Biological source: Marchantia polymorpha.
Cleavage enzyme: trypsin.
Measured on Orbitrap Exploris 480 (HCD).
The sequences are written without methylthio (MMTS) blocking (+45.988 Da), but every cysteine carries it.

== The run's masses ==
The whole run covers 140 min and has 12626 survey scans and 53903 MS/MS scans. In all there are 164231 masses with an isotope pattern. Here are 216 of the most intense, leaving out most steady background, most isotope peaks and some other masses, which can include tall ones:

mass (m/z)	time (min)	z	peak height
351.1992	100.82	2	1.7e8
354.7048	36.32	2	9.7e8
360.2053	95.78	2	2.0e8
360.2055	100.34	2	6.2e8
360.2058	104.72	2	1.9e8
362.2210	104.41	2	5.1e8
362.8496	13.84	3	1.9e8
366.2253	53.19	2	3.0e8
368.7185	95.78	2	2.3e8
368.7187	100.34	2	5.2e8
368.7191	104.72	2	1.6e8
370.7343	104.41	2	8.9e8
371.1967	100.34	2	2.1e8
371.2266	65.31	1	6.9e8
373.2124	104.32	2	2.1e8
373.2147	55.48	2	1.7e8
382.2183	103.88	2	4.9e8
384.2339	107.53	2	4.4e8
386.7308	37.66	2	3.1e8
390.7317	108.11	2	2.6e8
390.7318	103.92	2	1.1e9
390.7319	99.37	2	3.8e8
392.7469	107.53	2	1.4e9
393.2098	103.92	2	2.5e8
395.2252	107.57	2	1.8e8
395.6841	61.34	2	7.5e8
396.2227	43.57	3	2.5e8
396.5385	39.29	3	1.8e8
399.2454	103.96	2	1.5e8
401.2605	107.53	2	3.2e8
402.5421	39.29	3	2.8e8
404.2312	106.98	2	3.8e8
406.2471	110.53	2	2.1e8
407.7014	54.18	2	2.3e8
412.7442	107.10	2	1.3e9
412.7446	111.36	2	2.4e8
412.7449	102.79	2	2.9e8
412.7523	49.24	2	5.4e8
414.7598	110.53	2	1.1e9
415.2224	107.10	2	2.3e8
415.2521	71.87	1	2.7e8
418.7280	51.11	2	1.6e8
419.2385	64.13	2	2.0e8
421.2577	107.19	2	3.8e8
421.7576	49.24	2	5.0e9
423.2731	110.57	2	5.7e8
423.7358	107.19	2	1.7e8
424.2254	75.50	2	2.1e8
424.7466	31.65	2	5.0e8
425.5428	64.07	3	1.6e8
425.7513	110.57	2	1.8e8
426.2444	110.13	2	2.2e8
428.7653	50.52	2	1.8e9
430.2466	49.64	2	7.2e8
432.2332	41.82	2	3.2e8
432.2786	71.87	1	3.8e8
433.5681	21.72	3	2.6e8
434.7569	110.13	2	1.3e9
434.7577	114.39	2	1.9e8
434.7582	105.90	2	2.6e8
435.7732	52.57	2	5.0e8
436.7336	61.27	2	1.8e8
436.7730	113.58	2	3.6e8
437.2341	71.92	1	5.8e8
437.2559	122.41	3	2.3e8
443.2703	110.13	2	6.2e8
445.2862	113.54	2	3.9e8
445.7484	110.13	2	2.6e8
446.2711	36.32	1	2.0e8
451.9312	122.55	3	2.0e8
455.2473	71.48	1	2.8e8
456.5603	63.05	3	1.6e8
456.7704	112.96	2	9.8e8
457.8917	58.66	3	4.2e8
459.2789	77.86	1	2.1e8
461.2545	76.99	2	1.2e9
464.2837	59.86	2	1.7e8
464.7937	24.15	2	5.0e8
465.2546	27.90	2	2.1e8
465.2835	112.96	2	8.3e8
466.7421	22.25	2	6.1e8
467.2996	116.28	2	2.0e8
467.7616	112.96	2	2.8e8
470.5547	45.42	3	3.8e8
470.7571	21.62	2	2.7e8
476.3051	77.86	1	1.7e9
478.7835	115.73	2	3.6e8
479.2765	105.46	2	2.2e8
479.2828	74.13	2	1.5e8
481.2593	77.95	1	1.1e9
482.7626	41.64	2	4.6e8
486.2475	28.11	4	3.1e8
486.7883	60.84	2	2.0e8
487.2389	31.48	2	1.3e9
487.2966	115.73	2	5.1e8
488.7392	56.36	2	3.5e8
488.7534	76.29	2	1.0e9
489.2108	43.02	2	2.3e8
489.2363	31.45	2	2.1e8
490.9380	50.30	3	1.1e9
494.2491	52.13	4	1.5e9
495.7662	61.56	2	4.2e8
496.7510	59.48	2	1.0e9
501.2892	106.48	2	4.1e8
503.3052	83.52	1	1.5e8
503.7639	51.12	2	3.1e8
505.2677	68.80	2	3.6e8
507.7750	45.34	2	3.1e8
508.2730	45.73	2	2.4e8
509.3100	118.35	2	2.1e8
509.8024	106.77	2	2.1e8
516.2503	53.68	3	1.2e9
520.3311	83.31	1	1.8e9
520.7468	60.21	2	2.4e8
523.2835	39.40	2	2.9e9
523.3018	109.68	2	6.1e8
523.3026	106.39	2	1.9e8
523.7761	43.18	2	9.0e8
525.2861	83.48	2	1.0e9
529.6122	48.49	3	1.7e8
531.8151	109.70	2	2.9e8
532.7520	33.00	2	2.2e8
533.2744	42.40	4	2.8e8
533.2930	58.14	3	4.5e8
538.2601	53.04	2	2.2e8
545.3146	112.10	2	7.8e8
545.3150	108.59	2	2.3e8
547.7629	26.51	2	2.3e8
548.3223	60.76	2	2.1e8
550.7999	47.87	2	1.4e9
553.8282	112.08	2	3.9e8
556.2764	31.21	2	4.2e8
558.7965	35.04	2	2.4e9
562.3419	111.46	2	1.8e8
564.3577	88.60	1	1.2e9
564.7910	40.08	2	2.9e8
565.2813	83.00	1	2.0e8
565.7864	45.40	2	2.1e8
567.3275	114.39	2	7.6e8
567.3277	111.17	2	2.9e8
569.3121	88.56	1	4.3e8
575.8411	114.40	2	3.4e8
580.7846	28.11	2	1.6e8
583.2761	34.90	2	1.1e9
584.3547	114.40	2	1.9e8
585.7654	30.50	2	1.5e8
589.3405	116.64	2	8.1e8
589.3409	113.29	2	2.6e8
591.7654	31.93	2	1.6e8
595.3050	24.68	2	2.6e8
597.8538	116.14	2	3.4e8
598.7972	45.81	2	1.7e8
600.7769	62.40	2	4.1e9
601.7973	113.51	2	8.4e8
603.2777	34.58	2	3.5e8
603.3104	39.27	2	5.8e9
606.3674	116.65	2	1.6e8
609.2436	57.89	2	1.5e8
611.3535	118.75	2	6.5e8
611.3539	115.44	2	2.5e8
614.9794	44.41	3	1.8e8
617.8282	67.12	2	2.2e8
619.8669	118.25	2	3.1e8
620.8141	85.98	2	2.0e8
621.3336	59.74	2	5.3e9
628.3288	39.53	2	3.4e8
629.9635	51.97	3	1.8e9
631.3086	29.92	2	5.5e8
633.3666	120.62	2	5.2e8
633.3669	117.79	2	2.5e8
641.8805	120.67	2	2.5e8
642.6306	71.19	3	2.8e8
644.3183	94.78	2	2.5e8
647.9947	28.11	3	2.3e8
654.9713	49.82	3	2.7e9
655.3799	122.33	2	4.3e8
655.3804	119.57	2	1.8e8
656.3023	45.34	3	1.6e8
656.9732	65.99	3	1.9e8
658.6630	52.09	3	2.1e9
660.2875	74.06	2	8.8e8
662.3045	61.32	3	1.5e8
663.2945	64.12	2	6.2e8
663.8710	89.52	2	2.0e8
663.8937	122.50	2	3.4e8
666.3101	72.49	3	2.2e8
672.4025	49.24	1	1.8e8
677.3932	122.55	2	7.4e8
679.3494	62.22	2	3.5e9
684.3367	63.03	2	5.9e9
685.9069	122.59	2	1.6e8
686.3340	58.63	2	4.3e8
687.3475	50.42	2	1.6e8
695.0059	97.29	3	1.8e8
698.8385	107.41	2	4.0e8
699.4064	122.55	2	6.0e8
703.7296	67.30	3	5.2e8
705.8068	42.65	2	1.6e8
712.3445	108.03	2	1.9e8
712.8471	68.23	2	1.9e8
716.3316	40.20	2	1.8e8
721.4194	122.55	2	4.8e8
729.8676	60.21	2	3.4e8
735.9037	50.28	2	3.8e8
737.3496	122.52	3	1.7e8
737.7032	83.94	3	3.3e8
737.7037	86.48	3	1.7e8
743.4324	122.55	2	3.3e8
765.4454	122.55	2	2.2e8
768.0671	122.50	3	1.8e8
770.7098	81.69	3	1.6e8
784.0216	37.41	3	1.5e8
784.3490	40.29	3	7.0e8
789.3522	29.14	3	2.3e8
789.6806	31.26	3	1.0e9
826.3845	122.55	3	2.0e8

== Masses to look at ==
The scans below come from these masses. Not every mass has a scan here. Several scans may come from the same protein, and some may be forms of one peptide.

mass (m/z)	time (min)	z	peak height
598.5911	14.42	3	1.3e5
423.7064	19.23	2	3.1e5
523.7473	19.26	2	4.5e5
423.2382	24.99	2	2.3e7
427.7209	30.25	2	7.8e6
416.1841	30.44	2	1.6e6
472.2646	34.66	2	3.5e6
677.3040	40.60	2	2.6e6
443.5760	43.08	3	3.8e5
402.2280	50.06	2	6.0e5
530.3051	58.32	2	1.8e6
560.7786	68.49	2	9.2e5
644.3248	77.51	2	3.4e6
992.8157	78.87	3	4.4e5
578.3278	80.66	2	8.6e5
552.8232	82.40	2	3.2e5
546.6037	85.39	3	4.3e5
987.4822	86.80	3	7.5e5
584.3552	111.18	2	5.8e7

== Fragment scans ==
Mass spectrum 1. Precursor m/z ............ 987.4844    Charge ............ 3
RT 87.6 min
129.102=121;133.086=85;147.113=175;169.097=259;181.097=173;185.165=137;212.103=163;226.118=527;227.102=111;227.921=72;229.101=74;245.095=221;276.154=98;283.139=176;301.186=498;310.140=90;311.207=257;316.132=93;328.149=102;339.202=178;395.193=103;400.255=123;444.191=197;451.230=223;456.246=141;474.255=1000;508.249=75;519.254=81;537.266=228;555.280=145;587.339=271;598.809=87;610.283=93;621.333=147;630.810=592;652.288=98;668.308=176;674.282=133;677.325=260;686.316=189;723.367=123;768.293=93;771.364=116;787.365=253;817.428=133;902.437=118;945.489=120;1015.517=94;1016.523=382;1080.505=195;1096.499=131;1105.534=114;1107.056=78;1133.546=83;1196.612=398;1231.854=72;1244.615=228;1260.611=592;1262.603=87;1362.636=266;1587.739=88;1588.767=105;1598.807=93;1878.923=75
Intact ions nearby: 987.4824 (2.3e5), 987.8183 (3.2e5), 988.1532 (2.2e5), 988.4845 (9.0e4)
Matches:
#1 EGAPTVMPEPAPGGAPAGIPM(ox)AQTEIPTEK: probable, 90%
Interpreted peaks: 147.113 -> y1, 276.154 -> y2, 474.255 -> y4, 587.339 -> y5, 817.428 -> y7, 945.489 -> y8, 1016.523 -> y9, 1260.611 -> y11, 630.810 -> y11 2+, 1598.807 -> y15, 555.280 -> b6, 686.316 -> b7, 1080.505 -> b11, 1362.636 -> b15, 1587.739 -> b18, 129.102 -> y1-H2O, 456.246 -> y4-H2O, 1196.612 -> y11-CH4SO, 598.809 -> y11-CH4SO 2+, 1244.615 -> y25-NH3 2+, 537.266 -> b6-H2O, 668.308 -> b7-H2O, 169.097 -> int AP, 212.103 -> int PGG, 226.118 -> int GAP, 227.102 -> int PE, 229.101 -> int MP, 245.095 -> int PM(ox), 283.139 -> int APGG, 310.140 -> int PTE-H2O, 316.132 -> int PM(ox)A, 328.149 -> int PTE, 339.202 -> int PAGI, 395.193 -> int PEPA, 444.191 -> int PM(ox)AQ, 451.230 -> int PAPGGA, 674.282 -> int PM(ox)AQTE

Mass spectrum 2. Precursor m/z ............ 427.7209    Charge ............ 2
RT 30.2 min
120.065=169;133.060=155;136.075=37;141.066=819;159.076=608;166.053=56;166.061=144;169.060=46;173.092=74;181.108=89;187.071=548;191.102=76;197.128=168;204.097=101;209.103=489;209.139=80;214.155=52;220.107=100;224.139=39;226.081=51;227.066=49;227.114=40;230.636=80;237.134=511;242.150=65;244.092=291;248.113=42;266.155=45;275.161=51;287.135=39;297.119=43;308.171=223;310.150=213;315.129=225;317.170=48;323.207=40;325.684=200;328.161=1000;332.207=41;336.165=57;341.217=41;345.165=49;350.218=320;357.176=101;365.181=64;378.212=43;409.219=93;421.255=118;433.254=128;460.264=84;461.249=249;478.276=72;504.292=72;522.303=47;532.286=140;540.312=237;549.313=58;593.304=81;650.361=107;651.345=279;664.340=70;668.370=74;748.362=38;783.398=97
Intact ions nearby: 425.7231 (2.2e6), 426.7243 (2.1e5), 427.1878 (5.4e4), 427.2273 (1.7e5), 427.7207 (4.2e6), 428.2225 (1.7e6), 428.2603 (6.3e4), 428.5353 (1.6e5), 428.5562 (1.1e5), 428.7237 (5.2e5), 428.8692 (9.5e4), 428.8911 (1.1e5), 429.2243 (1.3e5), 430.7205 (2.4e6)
Matches:
#1 ADQLVHAT: secure, 99%
Interpreted peaks: 120.065 -> y1, 191.102 -> y2, 328.161 -> y3, 540.312 -> y5, 668.370 -> y6, 783.398 -> y7, 187.071 -> b2, 315.129 -> b3, 664.340 -> b6, 173.092 -> y2-H2O, 310.150 -> y3-H2O, 409.219 -> y4-H2O, 522.303 -> y5-H2O, 650.361 -> y6-H2O, 651.345 -> y6-NH3, 325.684 -> y6-H2O 2+, 169.060 -> b2-H2O, 297.119 -> b3-H2O, 159.076 -> a2, 287.135 -> a3, 181.108 -> int HA-CO, 209.103 -> int HA, 209.139 -> int VH-CO, 214.155 -> int QL-CO, 237.134 -> int VH, 242.150 -> int QL, 244.092 -> int DQ, 308.171 -> int VHA, 341.217 -> int QLV, 350.218 -> int LVH, 357.176 -> int DQL, 421.255 -> int LVHA, 478.276 -> int QLVH

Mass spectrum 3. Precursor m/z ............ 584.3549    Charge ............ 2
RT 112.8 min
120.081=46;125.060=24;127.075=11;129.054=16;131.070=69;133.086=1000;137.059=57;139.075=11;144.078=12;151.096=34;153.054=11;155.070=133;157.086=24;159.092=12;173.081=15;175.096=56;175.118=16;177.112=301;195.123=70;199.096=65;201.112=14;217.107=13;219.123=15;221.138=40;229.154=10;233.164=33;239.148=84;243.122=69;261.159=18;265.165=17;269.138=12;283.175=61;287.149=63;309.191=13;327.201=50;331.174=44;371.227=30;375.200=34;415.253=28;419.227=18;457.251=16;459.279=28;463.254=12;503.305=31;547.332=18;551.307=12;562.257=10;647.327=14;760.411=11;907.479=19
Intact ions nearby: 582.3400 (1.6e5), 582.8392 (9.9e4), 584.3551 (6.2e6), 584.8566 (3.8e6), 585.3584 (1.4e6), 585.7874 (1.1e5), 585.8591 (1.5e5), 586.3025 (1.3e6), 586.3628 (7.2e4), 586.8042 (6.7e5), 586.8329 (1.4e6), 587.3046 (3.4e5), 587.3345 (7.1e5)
Matches: unknown

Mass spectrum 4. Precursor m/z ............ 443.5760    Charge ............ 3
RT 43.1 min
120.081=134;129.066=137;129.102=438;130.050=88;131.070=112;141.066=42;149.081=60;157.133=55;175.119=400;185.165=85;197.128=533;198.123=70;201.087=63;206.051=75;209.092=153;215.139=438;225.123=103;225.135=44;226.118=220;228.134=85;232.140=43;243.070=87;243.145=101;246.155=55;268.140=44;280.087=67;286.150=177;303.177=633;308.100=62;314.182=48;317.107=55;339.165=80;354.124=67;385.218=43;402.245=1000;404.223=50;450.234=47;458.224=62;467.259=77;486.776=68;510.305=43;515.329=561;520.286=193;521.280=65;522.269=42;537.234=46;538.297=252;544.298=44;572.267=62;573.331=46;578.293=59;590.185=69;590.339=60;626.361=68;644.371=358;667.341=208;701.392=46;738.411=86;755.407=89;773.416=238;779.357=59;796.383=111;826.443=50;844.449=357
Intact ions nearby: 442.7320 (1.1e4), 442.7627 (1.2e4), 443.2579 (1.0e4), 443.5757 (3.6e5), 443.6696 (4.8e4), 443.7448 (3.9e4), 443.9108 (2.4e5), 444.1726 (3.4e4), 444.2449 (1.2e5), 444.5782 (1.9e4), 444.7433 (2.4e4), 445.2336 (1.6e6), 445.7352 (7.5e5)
Matches:
#1 EINKAEELVQR: secure, 99%
Interpreted peaks: 175.119 -> y1, 303.177 -> y2, 402.245 -> y3, 515.329 -> y4, 644.371 -> y5, 773.416 -> y6, 844.449 -> y7, 486.776 -> y8 2+, 286.150 -> y2-NH3, 385.218 -> y3-NH3, 626.361 -> y5-H2O, 755.407 -> y6-H2O, 826.443 -> y7-H2O, 225.123 -> b2-H2O, 339.165 -> b3-H2O, 467.259 -> b4-H2O, 538.297 -> b5-H2O, 667.341 -> b6-H2O, 796.383 -> b7-H2O, 215.139 -> a2, 201.087 -> int AE, 228.134 -> int IN, 243.145 -> int NK, 314.182 -> int NKA, 458.224 -> int KAEE

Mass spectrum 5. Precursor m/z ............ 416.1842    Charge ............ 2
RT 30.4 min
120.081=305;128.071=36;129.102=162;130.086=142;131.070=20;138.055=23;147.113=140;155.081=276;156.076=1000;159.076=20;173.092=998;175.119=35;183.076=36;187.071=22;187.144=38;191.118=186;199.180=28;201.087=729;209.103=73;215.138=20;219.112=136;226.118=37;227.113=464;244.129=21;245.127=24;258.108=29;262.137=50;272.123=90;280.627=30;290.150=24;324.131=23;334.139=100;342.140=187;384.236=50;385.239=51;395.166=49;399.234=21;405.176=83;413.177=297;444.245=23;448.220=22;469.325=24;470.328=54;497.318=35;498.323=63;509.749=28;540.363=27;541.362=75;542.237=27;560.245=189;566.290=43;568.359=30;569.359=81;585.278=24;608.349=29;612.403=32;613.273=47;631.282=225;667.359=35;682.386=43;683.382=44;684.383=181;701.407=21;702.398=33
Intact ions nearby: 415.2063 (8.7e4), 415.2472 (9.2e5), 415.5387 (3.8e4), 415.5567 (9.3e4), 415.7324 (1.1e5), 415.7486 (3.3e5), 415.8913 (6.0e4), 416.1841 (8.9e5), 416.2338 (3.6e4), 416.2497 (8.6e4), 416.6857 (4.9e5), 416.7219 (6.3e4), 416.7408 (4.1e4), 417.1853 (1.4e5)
Matches:
#1 AEAFADAH: secure, 99%
Interpreted peaks: 156.076 -> y1, 227.113 -> y2, 342.140 -> y3, 413.177 -> y4, 560.245 -> y5, 280.627 -> y5 2+, 631.282 -> y6, 201.087 -> b2, 272.123 -> b3, 209.103 -> y2-H2O, 324.131 -> y3-H2O, 395.166 -> y4-H2O, 542.237 -> y5-H2O, 613.273 -> y6-H2O, 183.076 -> b2-H2O, 173.092 -> a2, 244.129 -> a3, 159.076 -> int AD-CO, 187.071 -> int AD, 191.118 -> int AF-CO, 219.112 -> int AF, 258.108 -> int ADA, 290.150 -> int AFA, 334.139 -> int FAD, 405.176 -> int AFAD, 120.081 -> Imm-F

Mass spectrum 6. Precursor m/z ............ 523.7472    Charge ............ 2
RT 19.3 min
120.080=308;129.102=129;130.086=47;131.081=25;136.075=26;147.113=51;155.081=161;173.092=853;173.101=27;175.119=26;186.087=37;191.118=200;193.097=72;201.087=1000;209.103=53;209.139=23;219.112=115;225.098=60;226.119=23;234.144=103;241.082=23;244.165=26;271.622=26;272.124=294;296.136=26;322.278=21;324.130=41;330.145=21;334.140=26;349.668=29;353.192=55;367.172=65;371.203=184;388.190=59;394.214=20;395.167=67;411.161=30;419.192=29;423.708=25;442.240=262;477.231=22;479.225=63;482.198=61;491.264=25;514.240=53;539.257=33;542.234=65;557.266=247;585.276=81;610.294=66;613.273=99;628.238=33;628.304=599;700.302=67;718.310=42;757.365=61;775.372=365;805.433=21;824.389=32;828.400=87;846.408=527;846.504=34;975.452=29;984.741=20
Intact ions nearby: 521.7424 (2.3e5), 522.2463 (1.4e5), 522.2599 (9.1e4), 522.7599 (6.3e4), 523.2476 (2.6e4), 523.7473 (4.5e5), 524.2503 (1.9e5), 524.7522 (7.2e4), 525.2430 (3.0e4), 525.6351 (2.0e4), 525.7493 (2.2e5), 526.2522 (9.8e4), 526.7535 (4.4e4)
Relative to scan 5, the neutral mass is about 215.13 Da heavier. Recurring here: that scan's b2 and b3. Moved by the same mass: scan 5's y1 to 371.203 (y3 here), y2 to 442.240 (y4 here), y3 to 557.266 (y5 here), y4 to 628.304 (y6 here), y5 to 775.372 (y7 here).
Matches:
#1 AEAFADAHSK: secure, 99%
Interpreted peaks: 147.113 -> y1, 234.144 -> y2, 371.203 -> y3, 442.240 -> y4, 557.266 -> y5, 628.304 -> y6, 775.372 -> y7, 388.190 -> y7 2+, 846.408 -> y8, 423.708 -> y8 2+, 975.452 -> y9, 201.087 -> b2, 272.124 -> b3, 419.192 -> b4, 129.102 -> y1-H2O, 130.086 -> y1-NH3, 353.192 -> y3-H2O, 539.257 -> y5-H2O, 610.294 -> y6-H2O, 757.365 -> y7-H2O, 828.400 -> y8-H2O, 479.225 -> y9-H2O 2+, 173.092 -> a2, 191.118 -> int AF-CO, 209.103 -> int AH, 219.112 -> int AF, 225.098 -> int HS, 296.136 -> int AHS, 324.130 -> int DAH, 334.140 -> int FAD, 395.167 -> int ADAH, 411.161 -> int DAHS, 120.080 -> Imm-F

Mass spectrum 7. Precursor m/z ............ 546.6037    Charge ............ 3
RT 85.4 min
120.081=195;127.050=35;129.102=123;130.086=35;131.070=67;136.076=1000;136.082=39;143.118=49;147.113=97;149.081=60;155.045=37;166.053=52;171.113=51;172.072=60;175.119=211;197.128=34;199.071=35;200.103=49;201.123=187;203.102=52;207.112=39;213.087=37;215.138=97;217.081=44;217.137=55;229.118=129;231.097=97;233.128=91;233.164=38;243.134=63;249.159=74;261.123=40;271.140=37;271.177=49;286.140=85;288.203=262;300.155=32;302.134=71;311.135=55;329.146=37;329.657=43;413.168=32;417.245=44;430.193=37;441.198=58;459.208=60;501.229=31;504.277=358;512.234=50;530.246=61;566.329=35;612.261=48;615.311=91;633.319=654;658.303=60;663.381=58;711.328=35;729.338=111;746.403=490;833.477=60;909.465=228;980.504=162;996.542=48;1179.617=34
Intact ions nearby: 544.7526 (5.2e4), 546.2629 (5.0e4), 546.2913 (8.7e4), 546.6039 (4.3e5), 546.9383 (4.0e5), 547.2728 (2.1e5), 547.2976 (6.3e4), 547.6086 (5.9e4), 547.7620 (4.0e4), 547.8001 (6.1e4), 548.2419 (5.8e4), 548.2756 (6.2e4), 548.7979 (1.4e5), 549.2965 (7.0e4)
Matches:
#1 VETEAQAYLESEIR: secure, 99%
Interpreted peaks: 175.119 -> y1, 288.203 -> y2, 417.245 -> y3, 504.277 -> y4, 633.319 -> y5, 746.403 -> y6, 909.465 -> y7, 980.504 -> y8, 229.118 -> b2, 459.208 -> b4, 530.246 -> b5, 658.303 -> b6, 729.338 -> b7, 271.177 -> y2-NH3, 615.311 -> y5-H2O, 441.198 -> b4-H2O, 512.234 -> b5-H2O, 711.328 -> b7-H2O, 201.123 -> a2, 199.071 -> int ES-H2O, 200.103 -> int AQ, 203.102 -> int ET-CO, 213.087 -> int ET-H2O, 215.138 -> int LE-CO, 217.081 -> int ES, 231.097 -> int ET, 243.134 -> int LE, 271.140 -> int AQA, 302.134 -> int TEA, 311.135 -> int EAQ-H2O, 329.146 -> int EAQ, 430.193 -> int TEAQ, 136.076 -> Imm-Y

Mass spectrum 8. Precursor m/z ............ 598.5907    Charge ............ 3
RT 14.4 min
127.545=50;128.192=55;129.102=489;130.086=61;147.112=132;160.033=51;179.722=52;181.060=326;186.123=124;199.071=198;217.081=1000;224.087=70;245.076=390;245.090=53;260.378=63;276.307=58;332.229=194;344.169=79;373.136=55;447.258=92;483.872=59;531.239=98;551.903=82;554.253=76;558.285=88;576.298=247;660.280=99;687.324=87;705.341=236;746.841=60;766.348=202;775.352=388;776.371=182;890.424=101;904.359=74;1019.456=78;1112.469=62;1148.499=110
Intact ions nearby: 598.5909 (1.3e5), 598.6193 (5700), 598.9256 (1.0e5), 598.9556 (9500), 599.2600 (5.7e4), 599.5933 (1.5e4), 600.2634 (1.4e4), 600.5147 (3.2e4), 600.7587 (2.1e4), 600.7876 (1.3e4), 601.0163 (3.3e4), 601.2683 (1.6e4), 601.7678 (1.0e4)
Matches:
#1 DEGTDKEENAEEDGKK: secure, 99%
Interpreted peaks: 147.112 -> y1, 332.229 -> y3, 447.258 -> y4, 576.298 -> y5, 705.341 -> y6, 776.371 -> y7, 890.424 -> y8, 1019.456 -> y9, 1148.499 -> y10, 746.841 -> y13 2+, 775.352 -> y14 2+, 245.076 -> b2, 904.359 -> b8, 129.102 -> y1-H2O, 130.086 -> y1-NH3, 558.285 -> y5-H2O, 687.324 -> y6-H2O, 344.169 -> y6-H2O 2+, 766.348 -> y14-H2O 2+, 217.081 -> a2, 186.123 -> int GK, 373.136 -> int EEN

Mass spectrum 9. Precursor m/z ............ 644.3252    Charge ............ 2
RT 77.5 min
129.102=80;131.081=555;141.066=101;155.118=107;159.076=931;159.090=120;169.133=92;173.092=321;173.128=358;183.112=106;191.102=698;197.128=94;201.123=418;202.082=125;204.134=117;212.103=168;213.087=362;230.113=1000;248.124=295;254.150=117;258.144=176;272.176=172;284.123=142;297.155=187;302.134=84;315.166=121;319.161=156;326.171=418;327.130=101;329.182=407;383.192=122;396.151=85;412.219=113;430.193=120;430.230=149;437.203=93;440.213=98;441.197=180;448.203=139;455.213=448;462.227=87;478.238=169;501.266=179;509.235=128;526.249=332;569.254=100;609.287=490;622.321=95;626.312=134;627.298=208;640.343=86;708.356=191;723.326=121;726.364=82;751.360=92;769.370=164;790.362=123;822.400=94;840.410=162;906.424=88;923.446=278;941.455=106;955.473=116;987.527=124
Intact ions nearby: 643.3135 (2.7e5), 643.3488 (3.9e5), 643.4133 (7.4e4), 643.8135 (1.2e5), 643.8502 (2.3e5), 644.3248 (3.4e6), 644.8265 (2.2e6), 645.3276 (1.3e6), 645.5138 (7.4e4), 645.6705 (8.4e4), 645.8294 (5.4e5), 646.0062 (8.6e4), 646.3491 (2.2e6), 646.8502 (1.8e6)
Matches:
#1 LSNPDLEATVGTA: secure, 99%
Interpreted peaks: 191.102 -> y2, 248.124 -> y3, 201.123 -> b2, 315.166 -> b3, 412.219 -> b4, 769.370 -> b7, 840.410 -> b8, 941.455 -> b9, 173.092 -> y2-H2O, 230.113 -> y3-H2O, 329.182 -> y4-H2O, 430.230 -> y5-H2O, 501.266 -> y6-H2O, 955.473 -> y10-H2O, 183.112 -> b2-H2O, 297.155 -> b3-H2O, 509.235 -> b5-H2O, 622.321 -> b6-H2O, 751.360 -> b7-H2O, 822.400 -> b8-H2O, 923.446 -> b9-H2O, 173.128 -> a2, 131.081 -> int GT-CO, 141.066 -> int GT-H2O, 159.076 -> int GT, 202.082 -> int SN, 212.103 -> int NP, 213.087 -> int PD, 258.144 -> int TVG, 284.123 -> int EAT-H2O, 302.134 -> int EAT, 326.171 -> int PDL, 327.130 -> int NPD, 440.213 -> int NPDL, 455.213 -> int PDLE, 526.249 -> int PDLEA, 627.298 -> int PDLEAT

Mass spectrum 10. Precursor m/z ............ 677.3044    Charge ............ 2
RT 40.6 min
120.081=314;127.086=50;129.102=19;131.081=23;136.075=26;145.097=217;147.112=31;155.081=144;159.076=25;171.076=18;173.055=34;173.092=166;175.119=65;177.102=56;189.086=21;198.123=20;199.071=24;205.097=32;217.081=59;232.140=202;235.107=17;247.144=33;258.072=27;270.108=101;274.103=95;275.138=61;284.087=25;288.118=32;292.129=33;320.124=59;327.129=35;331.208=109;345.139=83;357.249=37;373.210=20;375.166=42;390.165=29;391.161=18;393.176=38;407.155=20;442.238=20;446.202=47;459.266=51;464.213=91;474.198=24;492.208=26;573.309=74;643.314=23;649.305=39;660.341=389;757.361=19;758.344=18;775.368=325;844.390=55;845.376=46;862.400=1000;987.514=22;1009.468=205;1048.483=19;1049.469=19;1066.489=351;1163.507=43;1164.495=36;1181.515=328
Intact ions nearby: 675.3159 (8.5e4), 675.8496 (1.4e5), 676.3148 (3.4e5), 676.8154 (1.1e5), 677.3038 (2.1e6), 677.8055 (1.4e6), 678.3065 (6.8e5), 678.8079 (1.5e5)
Matches:
#1 ATDGFSDSNQVGR: secure, 99%
Interpreted peaks: 175.119 -> y1, 232.140 -> y2, 331.208 -> y3, 459.266 -> y4, 573.309 -> y5, 660.341 -> y6, 775.368 -> y7, 862.400 -> y8, 1009.468 -> y9, 1066.489 -> y10, 1181.515 -> y11, 173.092 -> b2, 288.118 -> b3, 345.139 -> b4, 492.208 -> b5, 442.238 -> y4-NH3, 643.314 -> y6-NH3, 757.361 -> y7-H2O, 758.344 -> y7-NH3, 844.390 -> y8-H2O, 845.376 -> y8-NH3, 1048.483 -> y10-H2O, 1049.469 -> y10-NH3, 1163.507 -> y11-H2O, 1164.495 -> y11-NH3, 155.081 -> b2-H2O, 270.108 -> b3-H2O, 327.129 -> b4-H2O, 474.198 -> b5-H2O, 145.097 -> a2, 464.213 -> a5, 173.055 -> int DG, 177.102 -> int GF-CO, 189.086 -> int TD-CO, 199.071 -> int TD-H2O, 205.097 -> int GF, 217.081 -> int TD, 235.107 -> int FS, 274.103 -> int TDG, 292.129 -> int GFS, 320.124 -> int DGF, 407.155 -> int DGFS, 120.081 -> Imm-F

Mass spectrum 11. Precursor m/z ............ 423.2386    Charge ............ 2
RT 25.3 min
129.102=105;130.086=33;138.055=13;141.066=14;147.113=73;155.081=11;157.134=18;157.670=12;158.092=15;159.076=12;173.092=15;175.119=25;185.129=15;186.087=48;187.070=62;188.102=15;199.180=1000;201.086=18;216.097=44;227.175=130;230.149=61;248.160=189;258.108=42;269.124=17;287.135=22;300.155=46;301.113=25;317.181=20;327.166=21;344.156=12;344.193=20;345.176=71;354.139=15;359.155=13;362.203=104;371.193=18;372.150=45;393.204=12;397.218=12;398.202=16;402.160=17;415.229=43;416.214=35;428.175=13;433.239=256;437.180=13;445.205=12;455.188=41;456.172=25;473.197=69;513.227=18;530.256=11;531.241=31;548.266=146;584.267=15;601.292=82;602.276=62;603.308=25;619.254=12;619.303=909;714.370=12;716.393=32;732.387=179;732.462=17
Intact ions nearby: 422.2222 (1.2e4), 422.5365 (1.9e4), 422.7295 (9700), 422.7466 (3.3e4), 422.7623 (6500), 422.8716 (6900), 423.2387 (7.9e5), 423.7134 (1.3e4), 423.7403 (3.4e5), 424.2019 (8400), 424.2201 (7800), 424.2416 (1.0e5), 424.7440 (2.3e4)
Matches:
#1 LIADANTK: secure, 99%
Interpreted peaks: 147.113 -> y1, 248.160 -> y2, 362.203 -> y3, 433.239 -> y4, 548.266 -> y5, 619.303 -> y6, 732.387 -> y7, 227.175 -> b2, 129.102 -> y1-H2O, 130.086 -> y1-NH3, 230.149 -> y2-H2O, 344.193 -> y3-H2O, 345.176 -> y3-NH3, 415.229 -> y4-H2O, 416.214 -> y4-NH3, 530.256 -> y5-H2O, 531.241 -> y5-NH3, 601.292 -> y6-H2O, 602.276 -> y6-NH3, 714.370 -> y7-H2O, 199.180 -> a2, 157.134 -> int IA-CO, 158.092 -> int AN-CO, 159.076 -> int AD-CO, 185.129 -> int IA, 186.087 -> int AN, 187.070 -> int AD, 188.102 -> int NT-CO, 216.097 -> int NT, 258.108 -> int ADA, 269.124 -> int ANT-H2O, 287.135 -> int ANT, 300.155 -> int IAD, 301.113 -> int DAN, 371.193 -> int IADA, 372.150 -> int ADAN, 402.160 -> int DANT

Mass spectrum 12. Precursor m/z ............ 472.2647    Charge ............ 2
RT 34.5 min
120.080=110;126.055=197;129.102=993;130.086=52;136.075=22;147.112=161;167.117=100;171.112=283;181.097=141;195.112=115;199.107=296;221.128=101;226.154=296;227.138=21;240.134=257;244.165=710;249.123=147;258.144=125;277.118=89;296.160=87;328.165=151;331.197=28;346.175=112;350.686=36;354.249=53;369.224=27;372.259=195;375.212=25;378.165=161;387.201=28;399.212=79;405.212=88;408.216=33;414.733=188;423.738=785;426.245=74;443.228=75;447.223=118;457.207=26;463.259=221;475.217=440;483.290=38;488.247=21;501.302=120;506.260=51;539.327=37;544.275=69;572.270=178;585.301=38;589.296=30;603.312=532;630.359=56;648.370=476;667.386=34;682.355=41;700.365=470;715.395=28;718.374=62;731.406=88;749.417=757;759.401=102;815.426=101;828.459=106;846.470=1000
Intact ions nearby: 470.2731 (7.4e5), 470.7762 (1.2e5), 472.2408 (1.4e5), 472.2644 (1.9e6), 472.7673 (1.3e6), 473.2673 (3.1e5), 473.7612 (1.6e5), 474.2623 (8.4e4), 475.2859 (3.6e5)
Matches:
#1 TFPEKPPK: probable, 95%
Interpreted peaks: 147.112 -> y1, 244.165 -> y2, 249.123 -> b2, 346.175 -> b3, 475.217 -> b4, 603.312 -> b5, 700.365 -> b6, 350.686 -> b6 2+, 399.212 -> b7 2+, 129.102 -> y1-H2O, 130.086 -> y1-NH3, 226.154 -> y2-H2O, 227.138 -> y2-NH3, 328.165 -> b3-H2O, 457.207 -> b4-H2O, 585.301 -> b5-H2O, 682.355 -> b6-H2O, 221.128 -> a2, 447.223 -> a4, 463.259 -> p-H2O 2+, 120.080 -> Imm-F

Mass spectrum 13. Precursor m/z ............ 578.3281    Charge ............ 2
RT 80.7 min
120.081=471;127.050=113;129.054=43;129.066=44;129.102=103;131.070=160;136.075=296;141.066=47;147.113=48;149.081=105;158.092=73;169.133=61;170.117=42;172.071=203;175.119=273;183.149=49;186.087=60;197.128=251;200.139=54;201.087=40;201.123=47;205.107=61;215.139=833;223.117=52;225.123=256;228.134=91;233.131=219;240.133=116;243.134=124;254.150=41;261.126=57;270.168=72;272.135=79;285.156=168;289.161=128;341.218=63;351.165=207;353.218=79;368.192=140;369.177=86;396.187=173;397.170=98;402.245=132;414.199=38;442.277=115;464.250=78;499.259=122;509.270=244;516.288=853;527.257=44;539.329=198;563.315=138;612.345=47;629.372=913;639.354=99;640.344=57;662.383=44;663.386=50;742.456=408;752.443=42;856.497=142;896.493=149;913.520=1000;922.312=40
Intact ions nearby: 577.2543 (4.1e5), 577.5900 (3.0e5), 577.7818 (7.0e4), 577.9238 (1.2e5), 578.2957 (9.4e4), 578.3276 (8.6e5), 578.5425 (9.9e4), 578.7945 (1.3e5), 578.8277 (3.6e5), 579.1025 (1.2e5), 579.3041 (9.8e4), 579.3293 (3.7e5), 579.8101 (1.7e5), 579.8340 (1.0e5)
Matches:
#1 ELGNLINLNR: secure, 99%
Interpreted peaks: 175.119 -> y1, 289.161 -> y2, 402.245 -> y3, 516.288 -> y4, 629.372 -> y5, 742.456 -> y6, 856.497 -> y7, 913.520 -> y8, 243.134 -> b2, 414.199 -> b4, 158.092 -> y1-NH3, 272.135 -> y2-NH3, 499.259 -> y4-NH3, 612.345 -> y5-NH3, 896.493 -> y8-NH3, 225.123 -> b2-H2O, 396.187 -> b4-H2O, 397.170 -> b4-NH3, 509.270 -> b5-H2O, 215.139 -> a2, 172.071 -> int GN, 200.139 -> int NL-CO, 228.134 -> int NL, 285.156 -> int LGN, 341.218 -> int NLI

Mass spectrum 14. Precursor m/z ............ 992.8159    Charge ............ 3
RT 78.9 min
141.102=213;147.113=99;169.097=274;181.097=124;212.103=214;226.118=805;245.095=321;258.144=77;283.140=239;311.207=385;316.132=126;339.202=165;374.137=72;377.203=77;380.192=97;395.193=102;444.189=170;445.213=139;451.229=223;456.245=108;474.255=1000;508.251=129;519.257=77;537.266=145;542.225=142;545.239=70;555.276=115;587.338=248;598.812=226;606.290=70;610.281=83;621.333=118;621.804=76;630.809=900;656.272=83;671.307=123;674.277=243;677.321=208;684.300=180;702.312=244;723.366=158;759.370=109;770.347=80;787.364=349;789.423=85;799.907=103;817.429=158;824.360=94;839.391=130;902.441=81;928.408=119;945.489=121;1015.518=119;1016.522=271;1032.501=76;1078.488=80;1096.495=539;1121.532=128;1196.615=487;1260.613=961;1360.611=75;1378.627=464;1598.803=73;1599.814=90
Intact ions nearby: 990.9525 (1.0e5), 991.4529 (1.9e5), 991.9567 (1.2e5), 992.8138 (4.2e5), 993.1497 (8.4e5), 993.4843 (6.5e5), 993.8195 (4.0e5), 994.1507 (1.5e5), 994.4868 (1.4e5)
Against scan 1, this peptide measures about 15.99 Da heavier. The peaks in common include scan 1's y4, y5, y7, y8, y9, y11, y11 2+ and y15. Moved by the same mass: that scan's b7 to 702.312, b11 to 1096.495, b15 to 1378.627.
Matches:
#1 EGAPTVM(ox)PEPAPGGAPAGIPM(ox)AQTEIPTEK: probable, 90%
Interpreted peaks: 147.113 -> y1, 377.203 -> y3, 474.255 -> y4, 587.338 -> y5, 817.429 -> y7, 945.489 -> y8, 1016.522 -> y9, 1260.613 -> y11, 630.809 -> y11 2+, 1598.803 -> y15, 799.907 -> y15 2+, 555.276 -> b6, 702.312 -> b7, 928.408 -> b9, 1096.495 -> b11, 1378.627 -> b15, 258.144 -> y2-H2O, 456.245 -> y4-H2O, 1196.615 -> y11-CH4SO, 598.812 -> y11-CH4SO 2+, 621.804 -> y11-H2O 2+, 537.266 -> b6-H2O, 684.300 -> b7-H2O, 1032.501 -> b11-CH4SO, 1078.488 -> b11-H2O, 1360.611 -> b15-H2O, 141.102 -> int AP-CO, 169.097 -> int AP, 212.103 -> int PGG, 226.118 -> int GAP, 245.095 -> int M(ox)P, 283.140 -> int APGG, 316.132 -> int PM(ox)A, 339.202 -> int PAGI, 374.137 -> int M(ox)PE, 380.192 -> int PAPGG, 395.193 -> int PEPA, 444.189 -> int PM(ox)AQ, 445.213 -> int PTVM(ox), 451.229 -> int PAPGGA, 545.239 -> int PM(ox)AQT, 671.307 -> int PTVM(ox)PE, 674.277 -> int PM(ox)AQTE, 1599.814 -> y15 isotope

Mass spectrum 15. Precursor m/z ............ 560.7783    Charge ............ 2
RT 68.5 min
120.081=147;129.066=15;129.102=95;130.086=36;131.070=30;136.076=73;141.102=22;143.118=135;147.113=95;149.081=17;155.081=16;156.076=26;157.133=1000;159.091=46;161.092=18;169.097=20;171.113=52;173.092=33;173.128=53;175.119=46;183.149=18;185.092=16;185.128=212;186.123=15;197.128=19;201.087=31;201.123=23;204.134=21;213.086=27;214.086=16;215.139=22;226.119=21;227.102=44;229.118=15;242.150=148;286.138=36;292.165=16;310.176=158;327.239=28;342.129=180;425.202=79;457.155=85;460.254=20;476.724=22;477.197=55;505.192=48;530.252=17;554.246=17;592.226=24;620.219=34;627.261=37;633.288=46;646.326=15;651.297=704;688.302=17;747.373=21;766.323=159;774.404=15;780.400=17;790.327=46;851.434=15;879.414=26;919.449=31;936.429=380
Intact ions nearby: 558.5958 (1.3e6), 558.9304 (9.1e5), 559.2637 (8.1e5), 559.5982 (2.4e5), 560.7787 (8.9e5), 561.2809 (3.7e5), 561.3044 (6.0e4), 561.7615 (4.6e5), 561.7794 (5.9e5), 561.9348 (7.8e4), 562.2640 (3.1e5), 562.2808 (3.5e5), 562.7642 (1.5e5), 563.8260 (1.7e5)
Matches:
#1 AIGIDPEDYK: secure, 99%
Interpreted peaks: 147.113 -> y1, 310.176 -> y2, 425.202 -> y3, 554.246 -> y4, 651.297 -> y5, 766.323 -> y6, 879.414 -> y7, 936.429 -> y8, 185.128 -> b2, 242.150 -> b3, 129.102 -> y1-H2O, 130.086 -> y1-NH3, 292.165 -> y2-H2O, 633.288 -> y5-H2O, 157.133 -> a2, 143.118 -> int IG-CO, 171.113 -> int IG, 185.092 -> int DP-CO, 201.123 -> int ID-CO, 213.086 -> int DP, 227.102 -> int PE, 229.118 -> int ID, 286.138 -> int GID, 342.129 -> int DPE, 457.155 -> int DPED, 505.192 -> int PEDY, 136.076 -> Imm-Y

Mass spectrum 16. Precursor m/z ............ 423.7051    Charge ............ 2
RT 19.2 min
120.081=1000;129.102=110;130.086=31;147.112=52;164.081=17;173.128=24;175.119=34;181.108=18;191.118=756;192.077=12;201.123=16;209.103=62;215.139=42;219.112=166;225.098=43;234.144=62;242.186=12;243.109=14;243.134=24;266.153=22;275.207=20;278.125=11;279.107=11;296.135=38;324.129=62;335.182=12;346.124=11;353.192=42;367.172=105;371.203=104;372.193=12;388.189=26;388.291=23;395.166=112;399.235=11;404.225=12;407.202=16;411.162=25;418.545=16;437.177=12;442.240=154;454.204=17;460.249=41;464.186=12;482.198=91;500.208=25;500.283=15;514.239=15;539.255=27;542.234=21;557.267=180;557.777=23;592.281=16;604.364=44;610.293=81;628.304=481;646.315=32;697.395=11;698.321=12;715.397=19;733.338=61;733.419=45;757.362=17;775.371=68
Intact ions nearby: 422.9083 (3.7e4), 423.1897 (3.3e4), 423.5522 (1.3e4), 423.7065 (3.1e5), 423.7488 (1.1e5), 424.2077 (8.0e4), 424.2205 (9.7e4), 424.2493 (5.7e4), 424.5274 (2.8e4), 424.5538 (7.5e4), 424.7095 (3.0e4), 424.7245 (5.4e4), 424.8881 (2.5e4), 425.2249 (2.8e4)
Against scan 6, the neutral mass is about 200.08 Da lighter. The two peak together, so the shorter may have broken off the longer in the ion source. The peaks in common include that scan's y1, y2, y3, y4, y5, y6, y7 and y7 2+. Shifted by that mass: scan 6's b4 to 219.112 (b2 here).
Matches:
#1 AFADAHSK: probable, 90%
Interpreted peaks: 147.112 -> y1, 234.144 -> y2, 371.203 -> y3, 442.240 -> y4, 557.267 -> y5, 628.304 -> y6, 775.371 -> y7, 388.189 -> y7 2+, 219.112 -> b2, 129.102 -> y1-H2O, 130.086 -> y1-NH3, 353.192 -> y3-H2O, 539.255 -> y5-H2O, 610.293 -> y6-H2O, 757.362 -> y7-H2O, 191.118 -> a2, 181.108 -> int AH-CO, 209.103 -> int AH, 225.098 -> int HS, 278.125 -> int AHS-H2O, 296.135 -> int AHS, 324.129 -> int DAH, 395.166 -> int ADAH, 411.162 -> int DAHS, 120.081 -> Imm-F

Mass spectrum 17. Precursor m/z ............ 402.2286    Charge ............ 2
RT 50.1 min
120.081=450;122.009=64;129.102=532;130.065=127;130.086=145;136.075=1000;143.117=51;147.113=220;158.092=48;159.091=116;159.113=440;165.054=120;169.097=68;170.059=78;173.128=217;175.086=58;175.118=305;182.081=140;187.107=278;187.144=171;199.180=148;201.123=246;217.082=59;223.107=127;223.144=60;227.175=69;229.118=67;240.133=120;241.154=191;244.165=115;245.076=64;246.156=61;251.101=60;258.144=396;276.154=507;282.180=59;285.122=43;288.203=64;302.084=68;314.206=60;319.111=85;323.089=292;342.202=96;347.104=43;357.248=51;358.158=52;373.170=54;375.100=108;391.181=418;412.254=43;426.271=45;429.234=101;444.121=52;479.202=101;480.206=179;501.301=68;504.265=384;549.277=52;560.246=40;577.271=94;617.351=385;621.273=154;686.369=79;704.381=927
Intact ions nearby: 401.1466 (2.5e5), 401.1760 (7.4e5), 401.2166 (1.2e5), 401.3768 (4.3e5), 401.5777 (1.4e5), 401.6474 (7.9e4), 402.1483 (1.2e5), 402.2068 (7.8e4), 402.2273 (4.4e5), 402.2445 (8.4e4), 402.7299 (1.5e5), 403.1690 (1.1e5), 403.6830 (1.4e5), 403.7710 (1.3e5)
Matches:
#1 VSLLDEK: secure, 99%
Interpreted peaks: 147.113 -> y1, 276.154 -> y2, 391.181 -> y3, 504.265 -> y4, 617.351 -> y5, 704.381 -> y6, 187.107 -> b2, 129.102 -> y1-H2O, 130.086 -> y1-NH3, 258.144 -> y2-H2O, 373.170 -> y3-H2O, 686.369 -> y6-H2O, 169.097 -> b2-H2O, 282.180 -> b3-H2O, 159.113 -> a2, 314.206 -> int SLL, 342.202 -> int LLD, 358.158 -> int LDE, 429.234 -> int SLLD

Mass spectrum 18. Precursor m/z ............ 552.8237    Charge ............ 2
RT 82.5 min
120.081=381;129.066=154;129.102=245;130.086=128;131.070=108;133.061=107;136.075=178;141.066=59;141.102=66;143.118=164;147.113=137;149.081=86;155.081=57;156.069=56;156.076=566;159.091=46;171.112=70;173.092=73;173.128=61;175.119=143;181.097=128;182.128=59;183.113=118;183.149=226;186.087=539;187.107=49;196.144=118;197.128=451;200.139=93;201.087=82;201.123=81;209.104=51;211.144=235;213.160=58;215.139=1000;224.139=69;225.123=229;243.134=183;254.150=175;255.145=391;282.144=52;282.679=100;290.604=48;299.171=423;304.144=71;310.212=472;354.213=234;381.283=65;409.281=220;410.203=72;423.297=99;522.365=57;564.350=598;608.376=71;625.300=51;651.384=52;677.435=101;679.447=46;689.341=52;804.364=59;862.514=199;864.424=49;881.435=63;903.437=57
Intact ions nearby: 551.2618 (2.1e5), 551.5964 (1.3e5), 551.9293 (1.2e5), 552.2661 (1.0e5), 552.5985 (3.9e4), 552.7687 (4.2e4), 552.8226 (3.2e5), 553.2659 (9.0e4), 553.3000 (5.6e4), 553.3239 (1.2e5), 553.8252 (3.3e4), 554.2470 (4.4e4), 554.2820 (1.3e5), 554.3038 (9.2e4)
Matches:
#1 EIGQLPIVVH: secure, 99%
Interpreted peaks: 156.076 -> y1, 255.145 -> y2, 354.213 -> y3, 564.350 -> y5, 282.679 -> y5 2+, 677.435 -> y6, 862.514 -> y8, 243.134 -> b2, 225.123 -> b2-H2O, 282.144 -> b3-H2O, 410.203 -> b4-H2O, 215.139 -> a2, 299.171 -> int IGQ, 310.212 -> int PIV, 409.281 -> int PIVV, 423.297 -> int LPIV

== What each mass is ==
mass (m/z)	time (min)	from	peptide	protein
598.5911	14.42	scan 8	DEGTDKEENAEEDGKK	RRM domain-containing protein (A0A176WNL9)
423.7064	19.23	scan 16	AFADAHSK	Uncharacterized protein (A0A176VQR3)
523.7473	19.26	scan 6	AEAFADAHSK	Uncharacterized protein (A0A176VQR3)
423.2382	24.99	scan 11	LIADANTK	Uncharacterized protein (A0A176VQR3)
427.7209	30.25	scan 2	ADQLVHAT	Uncharacterized protein (A0A176VQR3)
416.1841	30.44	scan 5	AEAFADAH	Uncharacterized protein (A0A176VQR3)
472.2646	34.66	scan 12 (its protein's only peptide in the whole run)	TFPEKPPK	Amidase domain-containing protein (A0A176VQ25) (rests on one peptide)
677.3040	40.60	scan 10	ATDGFSDSNQVGR	non-specific serine/threonine protein kinase (A0A176VCD3)
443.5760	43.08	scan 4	EINKAEELVQR	ABC transporter domain-containing protein (A0A176VQF0)
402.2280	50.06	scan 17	VSLLDEK	RRM domain-containing protein (A0A176WNL9)
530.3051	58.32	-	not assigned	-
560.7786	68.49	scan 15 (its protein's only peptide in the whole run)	AIGIDPEDYK	UDP-N-acetylmuramoyl-L-alanyl-D-glutamate--2,6-diaminopimelate ligase MurE homolog, chloroplastic (A0A176VV95) (rests on one peptide)
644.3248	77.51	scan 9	LSNPDLEATVGTA	HslU--HslV peptidase (A0AAF6BSM5)
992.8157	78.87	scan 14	EGAPTVM(ox)PEPAPGGAPAGIPM(ox)AQTEIPTEK	Uncharacterized protein (A0A176VQR3)
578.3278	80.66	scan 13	ELGNLINLNR	non-specific serine/threonine protein kinase (A0A176VCD3)
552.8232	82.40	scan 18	EIGQLPIVVH	non-specific serine/threonine protein kinase (A0A176VCD3)
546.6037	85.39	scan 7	VETEAQAYLESEIR	Uncharacterized protein (A0A176VQR3)
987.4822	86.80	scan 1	EGAPTVMPEPAPGGAPAGIPM(ox)AQTEIPTEK	Uncharacterized protein (A0A176VQR3)
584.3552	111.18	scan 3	probably a PEG-type polymer or detergent, one of a series with steps of C2H4O	-

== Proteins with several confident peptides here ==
- Scans 1, 2, 5, 6, 7, 11, 14 and 16: 7 peptides of Uncharacterized protein (AXG93_531s1140, A0A176VQR3). These scans cover residues 27-56, 100-109, 111-124, 159-166 and 195-202 of its 254 residues.
- Scans 8 and 17: 2 peptides of RRM domain-containing protein (AXG93_1593s1700, A0A176WNL9). These scans cover residues 407-422 and 629-635 of its 1045 residues.
- Scans 10, 13 and 18: 3 peptides of non-specific serine/threonine protein kinase (AXG93_163s1430, A0A176VCD3). These scans cover residues 156-165, 204-213 and 576-588 of its 925 residues.